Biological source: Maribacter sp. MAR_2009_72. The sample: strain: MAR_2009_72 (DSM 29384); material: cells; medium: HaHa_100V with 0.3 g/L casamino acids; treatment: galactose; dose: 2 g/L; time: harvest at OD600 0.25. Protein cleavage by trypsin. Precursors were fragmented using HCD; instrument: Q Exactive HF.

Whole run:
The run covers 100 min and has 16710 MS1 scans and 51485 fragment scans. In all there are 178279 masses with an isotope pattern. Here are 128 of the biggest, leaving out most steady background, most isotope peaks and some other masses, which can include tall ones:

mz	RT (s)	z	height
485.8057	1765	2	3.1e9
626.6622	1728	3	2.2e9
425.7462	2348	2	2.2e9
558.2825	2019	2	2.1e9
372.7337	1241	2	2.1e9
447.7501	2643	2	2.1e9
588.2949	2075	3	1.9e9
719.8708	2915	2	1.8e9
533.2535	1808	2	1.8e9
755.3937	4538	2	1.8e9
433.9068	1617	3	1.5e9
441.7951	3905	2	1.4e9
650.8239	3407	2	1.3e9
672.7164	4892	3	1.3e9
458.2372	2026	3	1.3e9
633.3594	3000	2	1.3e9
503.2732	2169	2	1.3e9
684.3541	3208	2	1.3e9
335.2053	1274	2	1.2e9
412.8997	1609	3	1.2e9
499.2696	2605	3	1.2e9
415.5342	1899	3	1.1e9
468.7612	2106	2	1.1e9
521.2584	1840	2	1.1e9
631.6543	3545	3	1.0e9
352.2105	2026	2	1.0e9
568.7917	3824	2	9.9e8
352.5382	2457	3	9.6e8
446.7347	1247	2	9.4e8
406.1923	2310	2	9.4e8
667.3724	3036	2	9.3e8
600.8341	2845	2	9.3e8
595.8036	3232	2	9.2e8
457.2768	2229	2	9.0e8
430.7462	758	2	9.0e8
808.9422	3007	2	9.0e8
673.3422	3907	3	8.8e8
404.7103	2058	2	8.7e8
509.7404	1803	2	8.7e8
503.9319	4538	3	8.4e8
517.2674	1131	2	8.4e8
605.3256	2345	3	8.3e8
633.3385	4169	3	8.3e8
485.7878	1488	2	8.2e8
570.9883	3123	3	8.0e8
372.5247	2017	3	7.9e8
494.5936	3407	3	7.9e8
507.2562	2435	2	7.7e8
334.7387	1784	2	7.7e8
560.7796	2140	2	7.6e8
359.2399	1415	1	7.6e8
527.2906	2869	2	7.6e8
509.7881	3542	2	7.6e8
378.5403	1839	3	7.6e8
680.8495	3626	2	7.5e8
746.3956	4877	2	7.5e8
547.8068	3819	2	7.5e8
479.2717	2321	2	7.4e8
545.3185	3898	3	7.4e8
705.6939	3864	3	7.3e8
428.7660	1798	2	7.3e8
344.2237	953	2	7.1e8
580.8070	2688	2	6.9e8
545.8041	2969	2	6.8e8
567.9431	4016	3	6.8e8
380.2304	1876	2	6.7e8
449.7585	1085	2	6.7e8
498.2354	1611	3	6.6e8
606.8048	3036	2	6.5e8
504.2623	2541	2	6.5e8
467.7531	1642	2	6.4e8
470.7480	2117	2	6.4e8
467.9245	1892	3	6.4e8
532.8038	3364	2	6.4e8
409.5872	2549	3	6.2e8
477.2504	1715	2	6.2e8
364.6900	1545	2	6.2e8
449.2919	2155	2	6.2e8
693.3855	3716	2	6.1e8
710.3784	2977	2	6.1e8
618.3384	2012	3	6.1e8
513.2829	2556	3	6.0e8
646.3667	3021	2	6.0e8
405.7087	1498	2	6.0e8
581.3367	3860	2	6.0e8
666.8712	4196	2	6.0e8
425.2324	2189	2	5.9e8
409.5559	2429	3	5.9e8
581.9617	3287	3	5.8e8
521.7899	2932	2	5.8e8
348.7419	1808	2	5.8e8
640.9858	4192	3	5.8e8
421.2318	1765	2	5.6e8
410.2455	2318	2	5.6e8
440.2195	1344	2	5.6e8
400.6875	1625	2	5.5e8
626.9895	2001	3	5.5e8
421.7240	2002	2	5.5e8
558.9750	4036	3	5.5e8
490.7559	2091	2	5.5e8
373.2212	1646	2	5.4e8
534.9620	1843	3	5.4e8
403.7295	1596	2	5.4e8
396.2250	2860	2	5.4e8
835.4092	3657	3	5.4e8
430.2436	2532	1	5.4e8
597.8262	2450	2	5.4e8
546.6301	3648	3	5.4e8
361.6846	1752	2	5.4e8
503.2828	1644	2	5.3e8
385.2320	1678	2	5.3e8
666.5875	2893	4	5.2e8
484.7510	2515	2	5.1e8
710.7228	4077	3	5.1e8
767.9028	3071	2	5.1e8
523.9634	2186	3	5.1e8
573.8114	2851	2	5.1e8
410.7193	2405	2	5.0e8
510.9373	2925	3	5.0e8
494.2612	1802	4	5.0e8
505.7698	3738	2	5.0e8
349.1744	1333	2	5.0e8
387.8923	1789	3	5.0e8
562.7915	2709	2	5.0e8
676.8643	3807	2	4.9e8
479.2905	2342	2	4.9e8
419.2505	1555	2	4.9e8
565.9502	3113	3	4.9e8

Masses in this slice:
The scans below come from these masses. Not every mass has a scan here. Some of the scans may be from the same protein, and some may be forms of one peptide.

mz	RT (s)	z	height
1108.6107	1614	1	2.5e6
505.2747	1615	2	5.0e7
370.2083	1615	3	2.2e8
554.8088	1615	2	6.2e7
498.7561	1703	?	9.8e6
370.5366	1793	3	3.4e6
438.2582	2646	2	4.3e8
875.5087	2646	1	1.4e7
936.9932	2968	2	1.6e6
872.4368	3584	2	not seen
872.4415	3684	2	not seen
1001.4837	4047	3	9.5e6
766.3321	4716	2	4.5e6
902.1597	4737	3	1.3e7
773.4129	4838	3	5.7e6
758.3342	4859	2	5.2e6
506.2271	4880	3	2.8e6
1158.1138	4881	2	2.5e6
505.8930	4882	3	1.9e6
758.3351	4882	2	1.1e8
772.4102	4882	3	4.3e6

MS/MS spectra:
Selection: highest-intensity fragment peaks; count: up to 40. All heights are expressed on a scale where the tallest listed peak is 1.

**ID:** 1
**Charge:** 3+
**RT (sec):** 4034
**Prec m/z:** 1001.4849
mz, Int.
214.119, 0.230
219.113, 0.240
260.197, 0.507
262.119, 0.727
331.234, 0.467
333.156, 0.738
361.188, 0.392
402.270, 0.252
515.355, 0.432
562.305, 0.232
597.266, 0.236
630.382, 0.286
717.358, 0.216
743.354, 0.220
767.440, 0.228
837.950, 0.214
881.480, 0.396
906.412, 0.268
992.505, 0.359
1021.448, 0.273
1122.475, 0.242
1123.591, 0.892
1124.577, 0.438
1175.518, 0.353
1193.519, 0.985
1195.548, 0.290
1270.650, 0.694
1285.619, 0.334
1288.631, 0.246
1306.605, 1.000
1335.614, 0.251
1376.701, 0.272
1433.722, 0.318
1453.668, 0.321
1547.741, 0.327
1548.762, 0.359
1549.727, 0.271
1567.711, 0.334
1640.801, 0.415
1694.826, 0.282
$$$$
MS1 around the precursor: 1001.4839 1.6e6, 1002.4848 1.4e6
Possible sequences:
1. SFNVSSHYDSAIFNYFNKNHDIAALK - 90%
Protein: Bifunctional purine biosynthesis protein PurH (purH, A0A223V6B5, Maribacter cobaltidurans)
Fragment assignments:
y2	260.197
y3	331.234
y4	402.270
y5	515.355
y6	630.382
y7	767.440
y8	881.480

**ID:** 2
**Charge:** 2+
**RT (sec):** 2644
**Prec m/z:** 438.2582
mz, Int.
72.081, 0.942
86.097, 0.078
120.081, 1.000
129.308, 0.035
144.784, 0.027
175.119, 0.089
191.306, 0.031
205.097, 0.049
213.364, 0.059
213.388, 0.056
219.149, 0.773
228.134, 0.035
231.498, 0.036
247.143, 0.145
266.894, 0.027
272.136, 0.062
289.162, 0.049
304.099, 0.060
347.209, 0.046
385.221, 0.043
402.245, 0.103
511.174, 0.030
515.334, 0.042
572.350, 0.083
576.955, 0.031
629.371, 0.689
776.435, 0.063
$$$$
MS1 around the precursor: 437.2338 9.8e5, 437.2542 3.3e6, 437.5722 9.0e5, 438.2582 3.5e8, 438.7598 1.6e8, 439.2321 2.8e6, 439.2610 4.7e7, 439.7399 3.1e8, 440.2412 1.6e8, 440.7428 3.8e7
Possible sequences:
1. VFGGILNR - 99%
Protein: Bifunctional purine biosynthesis protein PurH (purH, A0A223V6B5, Maribacter cobaltidurans)
Fragment assignments:
Imm-V	72.081
Imm-L/I	86.097
Imm-F	120.081
y1	175.119
internal FG	205.097
a2	219.149
internal LN	228.134
b2	247.143
y2-17	272.136
y2	289.162
y3-17	385.221
y3	402.245
y4	515.334
y5	572.350
y6	629.371
y7	776.435

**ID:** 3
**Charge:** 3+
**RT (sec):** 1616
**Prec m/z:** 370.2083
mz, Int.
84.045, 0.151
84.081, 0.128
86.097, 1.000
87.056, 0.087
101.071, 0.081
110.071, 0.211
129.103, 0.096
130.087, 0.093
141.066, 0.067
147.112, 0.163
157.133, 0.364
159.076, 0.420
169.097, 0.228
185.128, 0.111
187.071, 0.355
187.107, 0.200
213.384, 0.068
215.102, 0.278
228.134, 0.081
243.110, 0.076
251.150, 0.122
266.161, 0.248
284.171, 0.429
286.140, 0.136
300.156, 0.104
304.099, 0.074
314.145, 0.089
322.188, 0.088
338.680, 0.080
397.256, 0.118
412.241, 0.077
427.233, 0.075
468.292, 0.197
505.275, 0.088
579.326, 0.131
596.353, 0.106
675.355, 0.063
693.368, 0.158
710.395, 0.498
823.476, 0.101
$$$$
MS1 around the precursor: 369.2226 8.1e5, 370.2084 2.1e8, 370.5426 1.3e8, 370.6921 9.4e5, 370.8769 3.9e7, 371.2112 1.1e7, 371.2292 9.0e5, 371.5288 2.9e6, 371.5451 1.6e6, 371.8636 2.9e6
Possible sequences:
1. VDALNQAIHK - 99%
Protein: Bifunctional purine biosynthesis protein PurH (purH, A0A223V6B5, Maribacter cobaltidurans)
Fragment assignments:
Imm-Q-17	84.045
Imm-K-17	84.081
Imm-L/I	86.097
Imm-N	87.056
Imm-Q	101.071
Imm-H	110.071
y1-18	129.103
y1-17	130.087
y1	147.112
internal AL-28	157.133
internal DA-28	159.076
internal AL	185.128
internal DA	187.071
a2	187.107
b2	215.102
internal LN	228.134
internal NQ	243.110
internal IH	251.150
y2-18	266.161
y2	284.171
b3	286.140
internal DAL	300.156
internal NQA	314.145
internal AIH	322.188
y3	397.256
y7(2+)	412.241
internal ALNQ	427.233
y4	468.292
y9(2+)	505.275
y5-17	579.326
y5	596.353
y6-17	693.368
y6	710.395
y7	823.476

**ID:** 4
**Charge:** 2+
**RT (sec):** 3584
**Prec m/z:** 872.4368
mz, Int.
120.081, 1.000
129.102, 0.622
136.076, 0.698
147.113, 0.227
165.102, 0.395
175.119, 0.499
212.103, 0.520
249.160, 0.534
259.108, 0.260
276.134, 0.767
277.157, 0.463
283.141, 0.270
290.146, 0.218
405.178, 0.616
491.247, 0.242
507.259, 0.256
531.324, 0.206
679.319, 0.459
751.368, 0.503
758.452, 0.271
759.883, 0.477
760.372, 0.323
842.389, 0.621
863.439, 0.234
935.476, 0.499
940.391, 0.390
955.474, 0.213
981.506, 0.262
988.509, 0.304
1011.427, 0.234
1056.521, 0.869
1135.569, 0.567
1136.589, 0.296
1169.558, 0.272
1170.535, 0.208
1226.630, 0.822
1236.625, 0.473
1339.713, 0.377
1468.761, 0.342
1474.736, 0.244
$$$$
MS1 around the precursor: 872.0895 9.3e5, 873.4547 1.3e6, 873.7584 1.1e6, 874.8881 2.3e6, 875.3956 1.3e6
Possible sequences:
1. FQELGITIYSTGGTEK - 90%
Protein: Bifunctional purine biosynthesis protein PurH (purH, A0A223V6B5, Maribacter cobaltidurans)
Fragment assignments:
Imm-F	120.081
y1-18	129.102
Imm-Y	136.076
y1	147.113
internal IY-28	249.160
b2-17	259.108
b2	276.134
internal IY	277.157
b3	405.178
y5	491.247
y8	842.389
precursor-18(2+)	863.439
y9	955.474
y10	1056.521
b10-17	1135.569
y12	1226.630
b11-17	1236.625
y13	1339.713
y14	1468.761

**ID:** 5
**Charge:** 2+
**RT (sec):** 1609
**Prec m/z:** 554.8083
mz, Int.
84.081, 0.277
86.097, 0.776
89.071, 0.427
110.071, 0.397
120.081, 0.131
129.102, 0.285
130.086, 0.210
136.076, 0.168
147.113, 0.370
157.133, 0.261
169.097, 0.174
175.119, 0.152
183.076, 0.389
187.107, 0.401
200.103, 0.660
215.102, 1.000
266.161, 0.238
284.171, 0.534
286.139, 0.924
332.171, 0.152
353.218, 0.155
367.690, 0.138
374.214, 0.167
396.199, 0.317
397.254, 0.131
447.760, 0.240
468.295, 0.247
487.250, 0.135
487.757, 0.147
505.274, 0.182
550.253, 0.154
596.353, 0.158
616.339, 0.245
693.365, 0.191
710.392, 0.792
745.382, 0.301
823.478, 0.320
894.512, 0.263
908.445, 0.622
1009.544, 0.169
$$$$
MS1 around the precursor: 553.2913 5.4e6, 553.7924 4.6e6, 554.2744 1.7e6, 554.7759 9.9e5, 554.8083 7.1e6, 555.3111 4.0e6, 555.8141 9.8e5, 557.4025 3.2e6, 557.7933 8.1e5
The same neutral mass as scan 3, in a different charge state and at about the same time. The peaks in common include scan 3's y1, y2, y3, y4, y5, y6, y7 and y9(2+).
Possible sequences:
1. VDALNQAIHK - 99%
Protein: Bifunctional purine biosynthesis protein PurH (purH, A0A223V6B5, Maribacter cobaltidurans)
Fragment assignments:
Imm-K-17	84.081
Imm-L/I	86.097
Imm-H	110.071
y1-18	129.102
y1-17	130.086
y1	147.113
a2	187.107
internal QA	200.103
b2	215.102
y2-18	266.161
y2	284.171
b3	286.139
y3	397.254
y8(2+)	447.760
y4	468.295
y9(2+)	505.274
y5	596.353
y6-17	693.365
y6	710.392
y7	823.478
y8	894.512
y9	1009.544

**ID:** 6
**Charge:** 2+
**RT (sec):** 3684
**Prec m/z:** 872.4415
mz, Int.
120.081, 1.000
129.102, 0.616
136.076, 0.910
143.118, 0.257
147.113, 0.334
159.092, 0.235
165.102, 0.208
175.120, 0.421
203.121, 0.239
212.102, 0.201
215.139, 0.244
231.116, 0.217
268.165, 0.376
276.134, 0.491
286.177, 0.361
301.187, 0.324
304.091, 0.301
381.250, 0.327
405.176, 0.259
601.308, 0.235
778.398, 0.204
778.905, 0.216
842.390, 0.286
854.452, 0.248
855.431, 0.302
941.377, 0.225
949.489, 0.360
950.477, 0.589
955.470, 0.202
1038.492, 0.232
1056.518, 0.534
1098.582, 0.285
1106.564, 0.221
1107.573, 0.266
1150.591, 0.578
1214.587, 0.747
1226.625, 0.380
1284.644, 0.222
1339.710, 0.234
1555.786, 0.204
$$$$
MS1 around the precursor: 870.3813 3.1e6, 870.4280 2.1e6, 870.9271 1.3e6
Same precursor as scan 4, but 2 min later. The peaks in common include that scan's b2, b3, y1, y8, y9, y10, y12 and y13.
Possible sequences:
1. FQELGITIYSTGGTEK - 90%
Protein: Bifunctional purine biosynthesis protein PurH (purH, A0A223V6B5, Maribacter cobaltidurans)
Fragment assignments:
Imm-F	120.081
y1-18	129.102
Imm-Y	136.076
y1	147.113
b2	276.134
b3	405.176
y8	842.390
y9	955.470
y10	1056.518
y12	1226.625
y13	1339.710

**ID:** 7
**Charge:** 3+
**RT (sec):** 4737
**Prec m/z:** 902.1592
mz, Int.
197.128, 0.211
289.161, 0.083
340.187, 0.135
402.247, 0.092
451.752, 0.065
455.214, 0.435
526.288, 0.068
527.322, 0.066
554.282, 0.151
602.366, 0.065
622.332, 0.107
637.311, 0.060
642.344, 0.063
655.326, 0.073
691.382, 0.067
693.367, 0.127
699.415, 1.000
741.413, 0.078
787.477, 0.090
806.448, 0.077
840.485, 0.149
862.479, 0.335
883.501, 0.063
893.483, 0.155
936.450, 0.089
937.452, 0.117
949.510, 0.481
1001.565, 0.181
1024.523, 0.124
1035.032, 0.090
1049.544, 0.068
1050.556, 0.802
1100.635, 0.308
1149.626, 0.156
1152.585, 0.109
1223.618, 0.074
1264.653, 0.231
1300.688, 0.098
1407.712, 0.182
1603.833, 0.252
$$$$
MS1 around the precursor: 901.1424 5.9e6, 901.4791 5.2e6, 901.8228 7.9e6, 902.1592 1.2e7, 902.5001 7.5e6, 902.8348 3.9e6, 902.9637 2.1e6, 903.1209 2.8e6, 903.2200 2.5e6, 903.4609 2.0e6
Possible sequences:
1. FIKDLGIDVIPVEDVTSYPSILGGR as its M+1 isotope - 99%
Protein: Bifunctional purine biosynthesis protein PurH (purH, A0A223V6B5, Maribacter cobaltidurans)
Fragment assignments:
internal PV	197.128
y3	289.161
y4	402.247
b8(2+)	451.752
y6	602.366
y7	699.415
b7	787.477
y8	862.479
y9	949.510
b9	1001.565
y10	1050.556
y11	1149.626
y12	1264.653

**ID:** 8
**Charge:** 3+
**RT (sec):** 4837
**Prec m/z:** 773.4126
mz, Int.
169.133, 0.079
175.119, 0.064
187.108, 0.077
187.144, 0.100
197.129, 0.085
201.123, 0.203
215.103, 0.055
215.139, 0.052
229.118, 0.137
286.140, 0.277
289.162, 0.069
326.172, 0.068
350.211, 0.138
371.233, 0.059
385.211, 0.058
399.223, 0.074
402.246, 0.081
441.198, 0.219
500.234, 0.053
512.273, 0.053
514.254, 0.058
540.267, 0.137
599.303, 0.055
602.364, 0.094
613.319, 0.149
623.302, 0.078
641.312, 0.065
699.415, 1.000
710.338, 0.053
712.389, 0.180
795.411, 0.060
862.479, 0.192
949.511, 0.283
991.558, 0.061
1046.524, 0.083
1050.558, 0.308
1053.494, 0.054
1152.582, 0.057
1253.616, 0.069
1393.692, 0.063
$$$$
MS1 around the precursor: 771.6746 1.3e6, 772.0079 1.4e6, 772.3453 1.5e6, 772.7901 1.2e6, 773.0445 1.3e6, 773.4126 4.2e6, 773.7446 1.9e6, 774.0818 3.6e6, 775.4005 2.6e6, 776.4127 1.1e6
Possible sequences:
1. DLGIDVIPVEDVTSYPSILGGR as its M+3 isotope - 99%
Protein: Bifunctional purine biosynthesis protein PurH (purH, A0A223V6B5, Maribacter cobaltidurans)
Fragment assignments:
internal PV-28	169.133
y1	175.119
internal DV-28	187.108
internal PV	197.129
a2	201.123
internal DV	215.103
b2	229.118
b3	286.140
y3	289.162
internal PVE	326.172
y7(2+)	350.211
internal GIDV	385.211
b4	399.223
y4	402.246
internal PVED	441.198
b5	514.254
internal PVEDV	540.267
y6	602.364
b6	613.319
internal PVEDVT	641.312
y7	699.415
y15(2+)	795.411
y8	862.479
y9	949.511
y10	1050.558
y13	1393.692

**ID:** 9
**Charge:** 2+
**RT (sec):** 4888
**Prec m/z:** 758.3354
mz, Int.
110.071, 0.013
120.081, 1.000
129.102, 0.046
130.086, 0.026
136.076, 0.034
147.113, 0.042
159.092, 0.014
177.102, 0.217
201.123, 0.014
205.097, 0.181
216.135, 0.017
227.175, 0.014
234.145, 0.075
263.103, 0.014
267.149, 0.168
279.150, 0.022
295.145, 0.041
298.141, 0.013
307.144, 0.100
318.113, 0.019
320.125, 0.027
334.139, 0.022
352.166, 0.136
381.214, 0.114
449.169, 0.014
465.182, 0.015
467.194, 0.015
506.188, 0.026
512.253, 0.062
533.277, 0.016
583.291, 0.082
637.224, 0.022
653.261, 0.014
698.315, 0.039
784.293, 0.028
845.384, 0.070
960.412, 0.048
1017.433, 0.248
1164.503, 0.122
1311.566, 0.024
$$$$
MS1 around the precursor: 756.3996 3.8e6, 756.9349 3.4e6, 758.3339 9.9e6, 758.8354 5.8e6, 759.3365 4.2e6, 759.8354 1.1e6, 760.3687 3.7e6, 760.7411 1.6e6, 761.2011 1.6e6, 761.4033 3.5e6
Possible sequences:
1. GFFFGDFDAMFSK - 99%
Protein: Bifunctional purine biosynthesis protein PurH (purH, A0A223V6B5, Maribacter cobaltidurans)
Fragment assignments:
Imm-F	120.081
y1-18	129.102
y1-17	130.086
y1	147.113
a2	177.102
b2	205.097
y2-18	216.135
y2	234.145
internal DF	263.103
internal FF-28	267.149
internal FF	295.145
internal DAM	318.113
internal FGD	320.125
internal FDA	334.139
b3	352.166
y3	381.214
internal DFDA	449.169
internal FDAM	465.182
internal FFGD	467.194
y4	512.253
y5	583.291
y6	698.315
y7	845.384
y8	960.412
y9	1017.433
y10	1164.503
y11	1311.566

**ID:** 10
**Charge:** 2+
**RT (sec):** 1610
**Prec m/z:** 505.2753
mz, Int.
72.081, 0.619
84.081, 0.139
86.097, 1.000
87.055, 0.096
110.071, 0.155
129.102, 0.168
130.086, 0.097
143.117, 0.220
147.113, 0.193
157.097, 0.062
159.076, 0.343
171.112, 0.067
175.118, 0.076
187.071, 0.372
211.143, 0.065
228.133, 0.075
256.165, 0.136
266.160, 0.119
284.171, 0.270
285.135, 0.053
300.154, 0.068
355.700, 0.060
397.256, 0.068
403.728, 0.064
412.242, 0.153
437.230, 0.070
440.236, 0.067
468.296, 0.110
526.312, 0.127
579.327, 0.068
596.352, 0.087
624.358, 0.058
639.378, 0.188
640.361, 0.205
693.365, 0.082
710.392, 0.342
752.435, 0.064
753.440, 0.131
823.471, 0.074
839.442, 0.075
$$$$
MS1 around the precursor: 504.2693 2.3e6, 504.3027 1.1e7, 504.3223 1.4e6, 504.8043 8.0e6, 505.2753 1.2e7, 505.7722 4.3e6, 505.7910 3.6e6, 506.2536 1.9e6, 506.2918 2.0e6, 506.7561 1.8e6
Relative to scan 5, this peptide measures about 99.07 Da lighter. The two peak together, so the shorter may have broken off the longer in the ion source. Shared peaks include scan 5's y1, y2, y3, y4, y5, y6 and y7. Moved by the same mass: that scan's b3 to 187.071 (b2 here).
Possible sequences:
1. DALNQAIHK - 99%
Protein: Bifunctional purine biosynthesis protein PurH (purH, A0A223V6B5, Maribacter cobaltidurans)
Fragment assignments:
Imm-K-17	84.081
Imm-L/I	86.097
Imm-N	87.055
Imm-H	110.071
y1-18	129.102
y1-17	130.086
y1	147.113
a2	159.076
b2	187.071
internal LN	228.133
y2-18	266.160
y2	284.171
b3	300.154
y6(2+)	355.700
y3	397.256
y7-17(2+)	403.728
y7(2+)	412.242
y4	468.296
y5-17	579.327
y5	596.352
y6-17	693.365
y6	710.392
y7	823.471

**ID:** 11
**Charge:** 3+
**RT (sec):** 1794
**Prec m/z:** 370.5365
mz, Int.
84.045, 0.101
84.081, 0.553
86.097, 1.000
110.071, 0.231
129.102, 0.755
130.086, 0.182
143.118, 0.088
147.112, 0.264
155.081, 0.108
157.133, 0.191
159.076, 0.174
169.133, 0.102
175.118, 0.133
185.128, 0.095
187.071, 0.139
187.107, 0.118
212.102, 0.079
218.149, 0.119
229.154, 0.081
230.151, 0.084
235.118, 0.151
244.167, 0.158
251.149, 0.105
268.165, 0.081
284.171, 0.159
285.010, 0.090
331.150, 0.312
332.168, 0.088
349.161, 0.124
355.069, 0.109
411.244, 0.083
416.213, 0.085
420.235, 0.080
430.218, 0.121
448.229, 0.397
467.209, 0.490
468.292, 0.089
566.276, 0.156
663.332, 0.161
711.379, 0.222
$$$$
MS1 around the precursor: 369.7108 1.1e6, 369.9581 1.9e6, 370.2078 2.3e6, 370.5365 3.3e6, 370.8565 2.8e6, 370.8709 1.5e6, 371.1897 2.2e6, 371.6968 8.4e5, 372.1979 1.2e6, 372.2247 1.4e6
Against scan 3, this peptide measures about 0.98 Da heavier. Recurring here: scan 3's y1, y2 and y4. Moved by the same mass: scan 3's y6 to 711.379.
Possible sequences:
1. VDALN(+0.98)QAIHK - 50%
2. VDALNQ(+0.98)AIHK - 25%
Protein: Bifunctional purine biosynthesis protein PurH (purH, A0A223V6B5, Maribacter cobaltidurans), if the peptide is right
Fragment assignments (first sequence):
Imm-Q-17	84.045
Imm-K-17	84.081
Imm-L/I	86.097
Imm-H	110.071
y1-18	129.102
y1-17	130.086
y1	147.112
a2	187.107
y2	284.171
y4	468.292
y6	711.379

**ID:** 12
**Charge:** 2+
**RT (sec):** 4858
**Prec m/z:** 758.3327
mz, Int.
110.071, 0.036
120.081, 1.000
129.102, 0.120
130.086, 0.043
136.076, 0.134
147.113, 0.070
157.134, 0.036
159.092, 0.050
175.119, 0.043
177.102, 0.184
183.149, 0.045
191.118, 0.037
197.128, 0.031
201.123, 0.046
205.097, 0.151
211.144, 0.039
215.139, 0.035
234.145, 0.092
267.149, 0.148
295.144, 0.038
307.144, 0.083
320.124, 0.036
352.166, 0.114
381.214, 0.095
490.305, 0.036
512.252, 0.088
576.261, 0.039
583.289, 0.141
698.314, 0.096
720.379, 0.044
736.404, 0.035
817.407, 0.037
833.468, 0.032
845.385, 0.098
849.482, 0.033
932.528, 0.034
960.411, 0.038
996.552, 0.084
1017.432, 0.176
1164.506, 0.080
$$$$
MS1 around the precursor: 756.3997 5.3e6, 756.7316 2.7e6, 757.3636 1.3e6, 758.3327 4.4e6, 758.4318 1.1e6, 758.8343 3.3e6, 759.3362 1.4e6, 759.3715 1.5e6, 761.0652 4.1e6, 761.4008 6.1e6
Same precursor as scan 9. Recurring here: scan 9's y3, y4, y5, y6, y7, y8, y9 and y10.
Possible sequences:
1. GFFFGDFDAMFSK - 99%
Protein: Bifunctional purine biosynthesis protein PurH (purH, A0A223V6B5, Maribacter cobaltidurans)
Fragment assignments:
Imm-F	120.081
y1-18	129.102
y1-17	130.086
y1	147.113
a2	177.102
b2	205.097
y2	234.145
internal FF-28	267.149
internal FF	295.144
internal FGD	320.124
b3	352.166
y3	381.214
y4	512.252
y5	583.289
y6	698.314
y7	845.385
y8	960.411
y9	1017.432
y10	1164.506

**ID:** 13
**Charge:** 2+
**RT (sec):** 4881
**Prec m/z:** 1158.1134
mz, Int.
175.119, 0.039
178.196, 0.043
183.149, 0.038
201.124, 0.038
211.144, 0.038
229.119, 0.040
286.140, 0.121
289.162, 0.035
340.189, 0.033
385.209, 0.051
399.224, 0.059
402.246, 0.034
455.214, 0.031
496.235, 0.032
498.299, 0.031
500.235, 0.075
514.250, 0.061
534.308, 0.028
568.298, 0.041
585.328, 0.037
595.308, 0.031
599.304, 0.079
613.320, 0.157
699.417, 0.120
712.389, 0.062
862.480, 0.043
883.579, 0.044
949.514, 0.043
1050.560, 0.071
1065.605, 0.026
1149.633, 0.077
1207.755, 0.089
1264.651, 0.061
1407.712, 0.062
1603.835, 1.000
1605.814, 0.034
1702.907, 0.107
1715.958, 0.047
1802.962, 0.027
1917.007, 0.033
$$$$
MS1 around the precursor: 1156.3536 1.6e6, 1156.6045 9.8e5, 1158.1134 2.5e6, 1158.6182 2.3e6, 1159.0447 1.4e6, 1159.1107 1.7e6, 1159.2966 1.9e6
Possible sequences:
1. DLGIDVIPVEDVTSYPSILGGR - 99%
Protein: Bifunctional purine biosynthesis protein PurH (purH, A0A223V6B5, Maribacter cobaltidurans)
Fragment assignments:
y1	175.119
internal IP-28	183.149
a2	201.124
internal IP	211.144
b2	229.119
b3	286.140
y3	289.162
internal GIDV	385.209
b4	399.224
y4	402.246
b5-18	496.235
y5-17	498.299
b5	514.250
a6	585.328
b6-18	595.308
b6	613.320
y7	699.417
y8	862.480
y9	949.514
y10	1050.560
y11	1149.633
y12	1264.651
y16	1702.907
y18	1917.007

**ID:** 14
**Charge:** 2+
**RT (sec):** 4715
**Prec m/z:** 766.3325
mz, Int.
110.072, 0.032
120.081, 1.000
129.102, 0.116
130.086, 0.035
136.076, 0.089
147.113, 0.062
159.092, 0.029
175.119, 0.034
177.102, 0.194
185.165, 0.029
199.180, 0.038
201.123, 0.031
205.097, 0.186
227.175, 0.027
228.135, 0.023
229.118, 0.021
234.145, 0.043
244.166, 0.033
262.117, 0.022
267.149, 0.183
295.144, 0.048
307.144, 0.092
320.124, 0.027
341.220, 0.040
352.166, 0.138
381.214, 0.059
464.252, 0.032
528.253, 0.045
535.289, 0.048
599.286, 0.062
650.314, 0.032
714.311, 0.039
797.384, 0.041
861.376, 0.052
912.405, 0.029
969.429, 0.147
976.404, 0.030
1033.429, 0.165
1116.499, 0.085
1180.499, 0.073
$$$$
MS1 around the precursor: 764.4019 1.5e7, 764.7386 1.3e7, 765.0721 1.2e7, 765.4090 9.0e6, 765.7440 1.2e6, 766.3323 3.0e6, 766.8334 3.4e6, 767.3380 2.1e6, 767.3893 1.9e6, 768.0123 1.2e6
Against scan 9, the neutral mass is about 15.99 Da heavier. Shared peaks include that scan's b2, b3, y1, y2 and y3. Shifted by that mass: scan 9's y4 to 528.253, y5 to 599.286, y6 to 714.311, y7 to 861.376, y8 to 976.404.
Possible sequences:
1. GFFFGDFDAM(+15.99)FSK - 99%
Protein: Bifunctional purine biosynthesis protein PurH (purH, A0A223V6B5, Maribacter cobaltidurans)
Fragment assignments:
Imm-F	120.081
y1-18	129.102
y1-17	130.086
y1	147.113
a2	177.102
b2	205.097
y2	234.145
internal FF-28	267.149
internal FF	295.144
internal FGD	320.124
b3	352.166
y3	381.214
y4-64	464.252
y4	528.253
y5-64	535.289
y5	599.286
y6-64	650.314
y6	714.311
y7-64	797.384
y7	861.376
y8-64	912.405
y9-64	969.429
y8	976.404
y9	1033.429
y10-64	1116.499
y10	1180.499

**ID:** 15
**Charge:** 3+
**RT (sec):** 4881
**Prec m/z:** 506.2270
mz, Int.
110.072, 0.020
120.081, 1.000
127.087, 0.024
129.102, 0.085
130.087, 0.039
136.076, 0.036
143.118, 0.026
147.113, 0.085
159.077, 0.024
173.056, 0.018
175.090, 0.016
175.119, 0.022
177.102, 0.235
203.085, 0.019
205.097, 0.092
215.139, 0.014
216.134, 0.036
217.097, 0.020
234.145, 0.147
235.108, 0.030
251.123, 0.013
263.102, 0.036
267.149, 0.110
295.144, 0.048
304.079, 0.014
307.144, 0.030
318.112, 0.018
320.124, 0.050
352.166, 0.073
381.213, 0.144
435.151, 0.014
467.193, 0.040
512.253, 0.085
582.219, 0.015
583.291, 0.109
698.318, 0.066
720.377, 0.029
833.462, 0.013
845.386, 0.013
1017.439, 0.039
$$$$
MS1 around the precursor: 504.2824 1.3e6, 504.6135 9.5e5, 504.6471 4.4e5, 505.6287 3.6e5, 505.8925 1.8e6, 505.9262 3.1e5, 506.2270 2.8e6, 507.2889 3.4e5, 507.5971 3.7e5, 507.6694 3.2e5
Possible sequences:
1. GFFFGDFDAMFSK as its M+1 isotope - 99%
Protein: Bifunctional purine biosynthesis protein PurH (purH, A0A223V6B5, Maribacter cobaltidurans)
Fragment assignments:
Imm-F	120.081
y1-18	129.102
y1-17	130.087
y1	147.113
internal GD	173.056
internal AM-28	175.090
a2	177.102
internal AM	203.085
b2	205.097
y2-18	216.134
internal FS-18	217.097
y2	234.145
internal FS	235.108
internal DF	263.102
internal FF-28	267.149
internal FF	295.144
internal DAM	318.112
internal FGD	320.124
b3	352.166
y3	381.213
internal GDFD	435.151
internal FFGD	467.193
y4	512.253
y5	583.291
y6	698.318
y7	845.386
y9	1017.439

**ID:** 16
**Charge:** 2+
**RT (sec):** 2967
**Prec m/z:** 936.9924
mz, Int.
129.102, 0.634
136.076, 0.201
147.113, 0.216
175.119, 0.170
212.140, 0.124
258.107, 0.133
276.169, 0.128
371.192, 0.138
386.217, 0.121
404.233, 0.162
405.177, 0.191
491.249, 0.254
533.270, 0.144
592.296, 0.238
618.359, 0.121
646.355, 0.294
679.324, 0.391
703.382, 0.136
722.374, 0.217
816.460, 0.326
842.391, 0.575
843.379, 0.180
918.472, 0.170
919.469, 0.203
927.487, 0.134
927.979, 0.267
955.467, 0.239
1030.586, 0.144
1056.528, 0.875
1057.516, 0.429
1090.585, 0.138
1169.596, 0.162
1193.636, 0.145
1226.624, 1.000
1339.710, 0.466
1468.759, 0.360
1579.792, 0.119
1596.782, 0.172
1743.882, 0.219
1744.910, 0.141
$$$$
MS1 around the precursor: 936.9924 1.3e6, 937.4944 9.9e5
Possible sequences:
1. KFQELGITIYSTGGTEK as its M+1 isotope - 90%
Protein: Bifunctional purine biosynthesis protein PurH (purH, A0A223V6B5, Maribacter cobaltidurans)
Fragment assignments:
y1-18	129.102
Imm-Y	136.076
y1	147.113
internal QE	258.107
b2	276.169
internal QEL	371.192
b3-18	386.217
b3	404.233
internal FQE	405.177
y5	491.249
b4	533.270
y6	592.296
a5	618.359
b5	646.355
y7	679.324
b6	703.382
b7	816.460
y8	842.391
precursor-18(2+)	927.487
precursor-17(2+)	927.979
y9	955.467
b9	1030.586
y10	1056.528
y11	1169.596
b10	1193.636
y12	1226.624
y13	1339.710
y14	1468.759
b15-17	1579.792
y15	1596.782
y16	1743.882

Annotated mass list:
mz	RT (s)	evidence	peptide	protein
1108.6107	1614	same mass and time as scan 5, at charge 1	VDALNQAIHK	purH
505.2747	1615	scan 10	DALNQAIHK	purH
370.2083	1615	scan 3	VDALNQAIHK	purH
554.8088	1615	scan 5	VDALNQAIHK	purH
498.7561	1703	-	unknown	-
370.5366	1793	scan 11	VDALN(+0.98)QAIHK (uncertain)	purH, if the peptide is right
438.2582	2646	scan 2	VFGGILNR	purH
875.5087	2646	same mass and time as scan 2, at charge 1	VFGGILNR	purH
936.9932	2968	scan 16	KFQELGITIYSTGGTEK as its M+1 isotope	purH
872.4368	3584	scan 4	FQELGITIYSTGGTEK	purH
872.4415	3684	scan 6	FQELGITIYSTGGTEK	purH
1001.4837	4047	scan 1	SFNVSSHYDSAIFNYFNKNHDIAALK	purH
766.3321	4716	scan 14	GFFFGDFDAM(+15.99)FSK	purH
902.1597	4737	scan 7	FIKDLGIDVIPVEDVTSYPSILGGR as its M+1 isotope	purH
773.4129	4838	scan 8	DLGIDVIPVEDVTSYPSILGGR as its M+3 isotope	purH
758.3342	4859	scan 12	GFFFGDFDAMFSK	purH
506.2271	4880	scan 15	GFFFGDFDAMFSK as its M+1 isotope	purH
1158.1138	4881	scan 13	DLGIDVIPVEDVTSYPSILGGR	purH
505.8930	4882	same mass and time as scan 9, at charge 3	GFFFGDFDAMFSK	purH
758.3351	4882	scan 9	GFFFGDFDAMFSK	purH
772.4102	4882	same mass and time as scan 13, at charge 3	DLGIDVIPVEDVTSYPSILGGR	purH

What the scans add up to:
- Scans 1, 2, 3, 4, 5, 6, 7, 8, 9, 10, 12, 13, 14, 15 and 16: 9 peptides of Bifunctional purine biosynthesis protein PurH (purH, A0A223V6B5, Maribacter cobaltidurans). These scans cover residues 26-67, 75-82, 180-205, 224-236 and 432-441 of its 510 residues. Scan 11 may belong here too.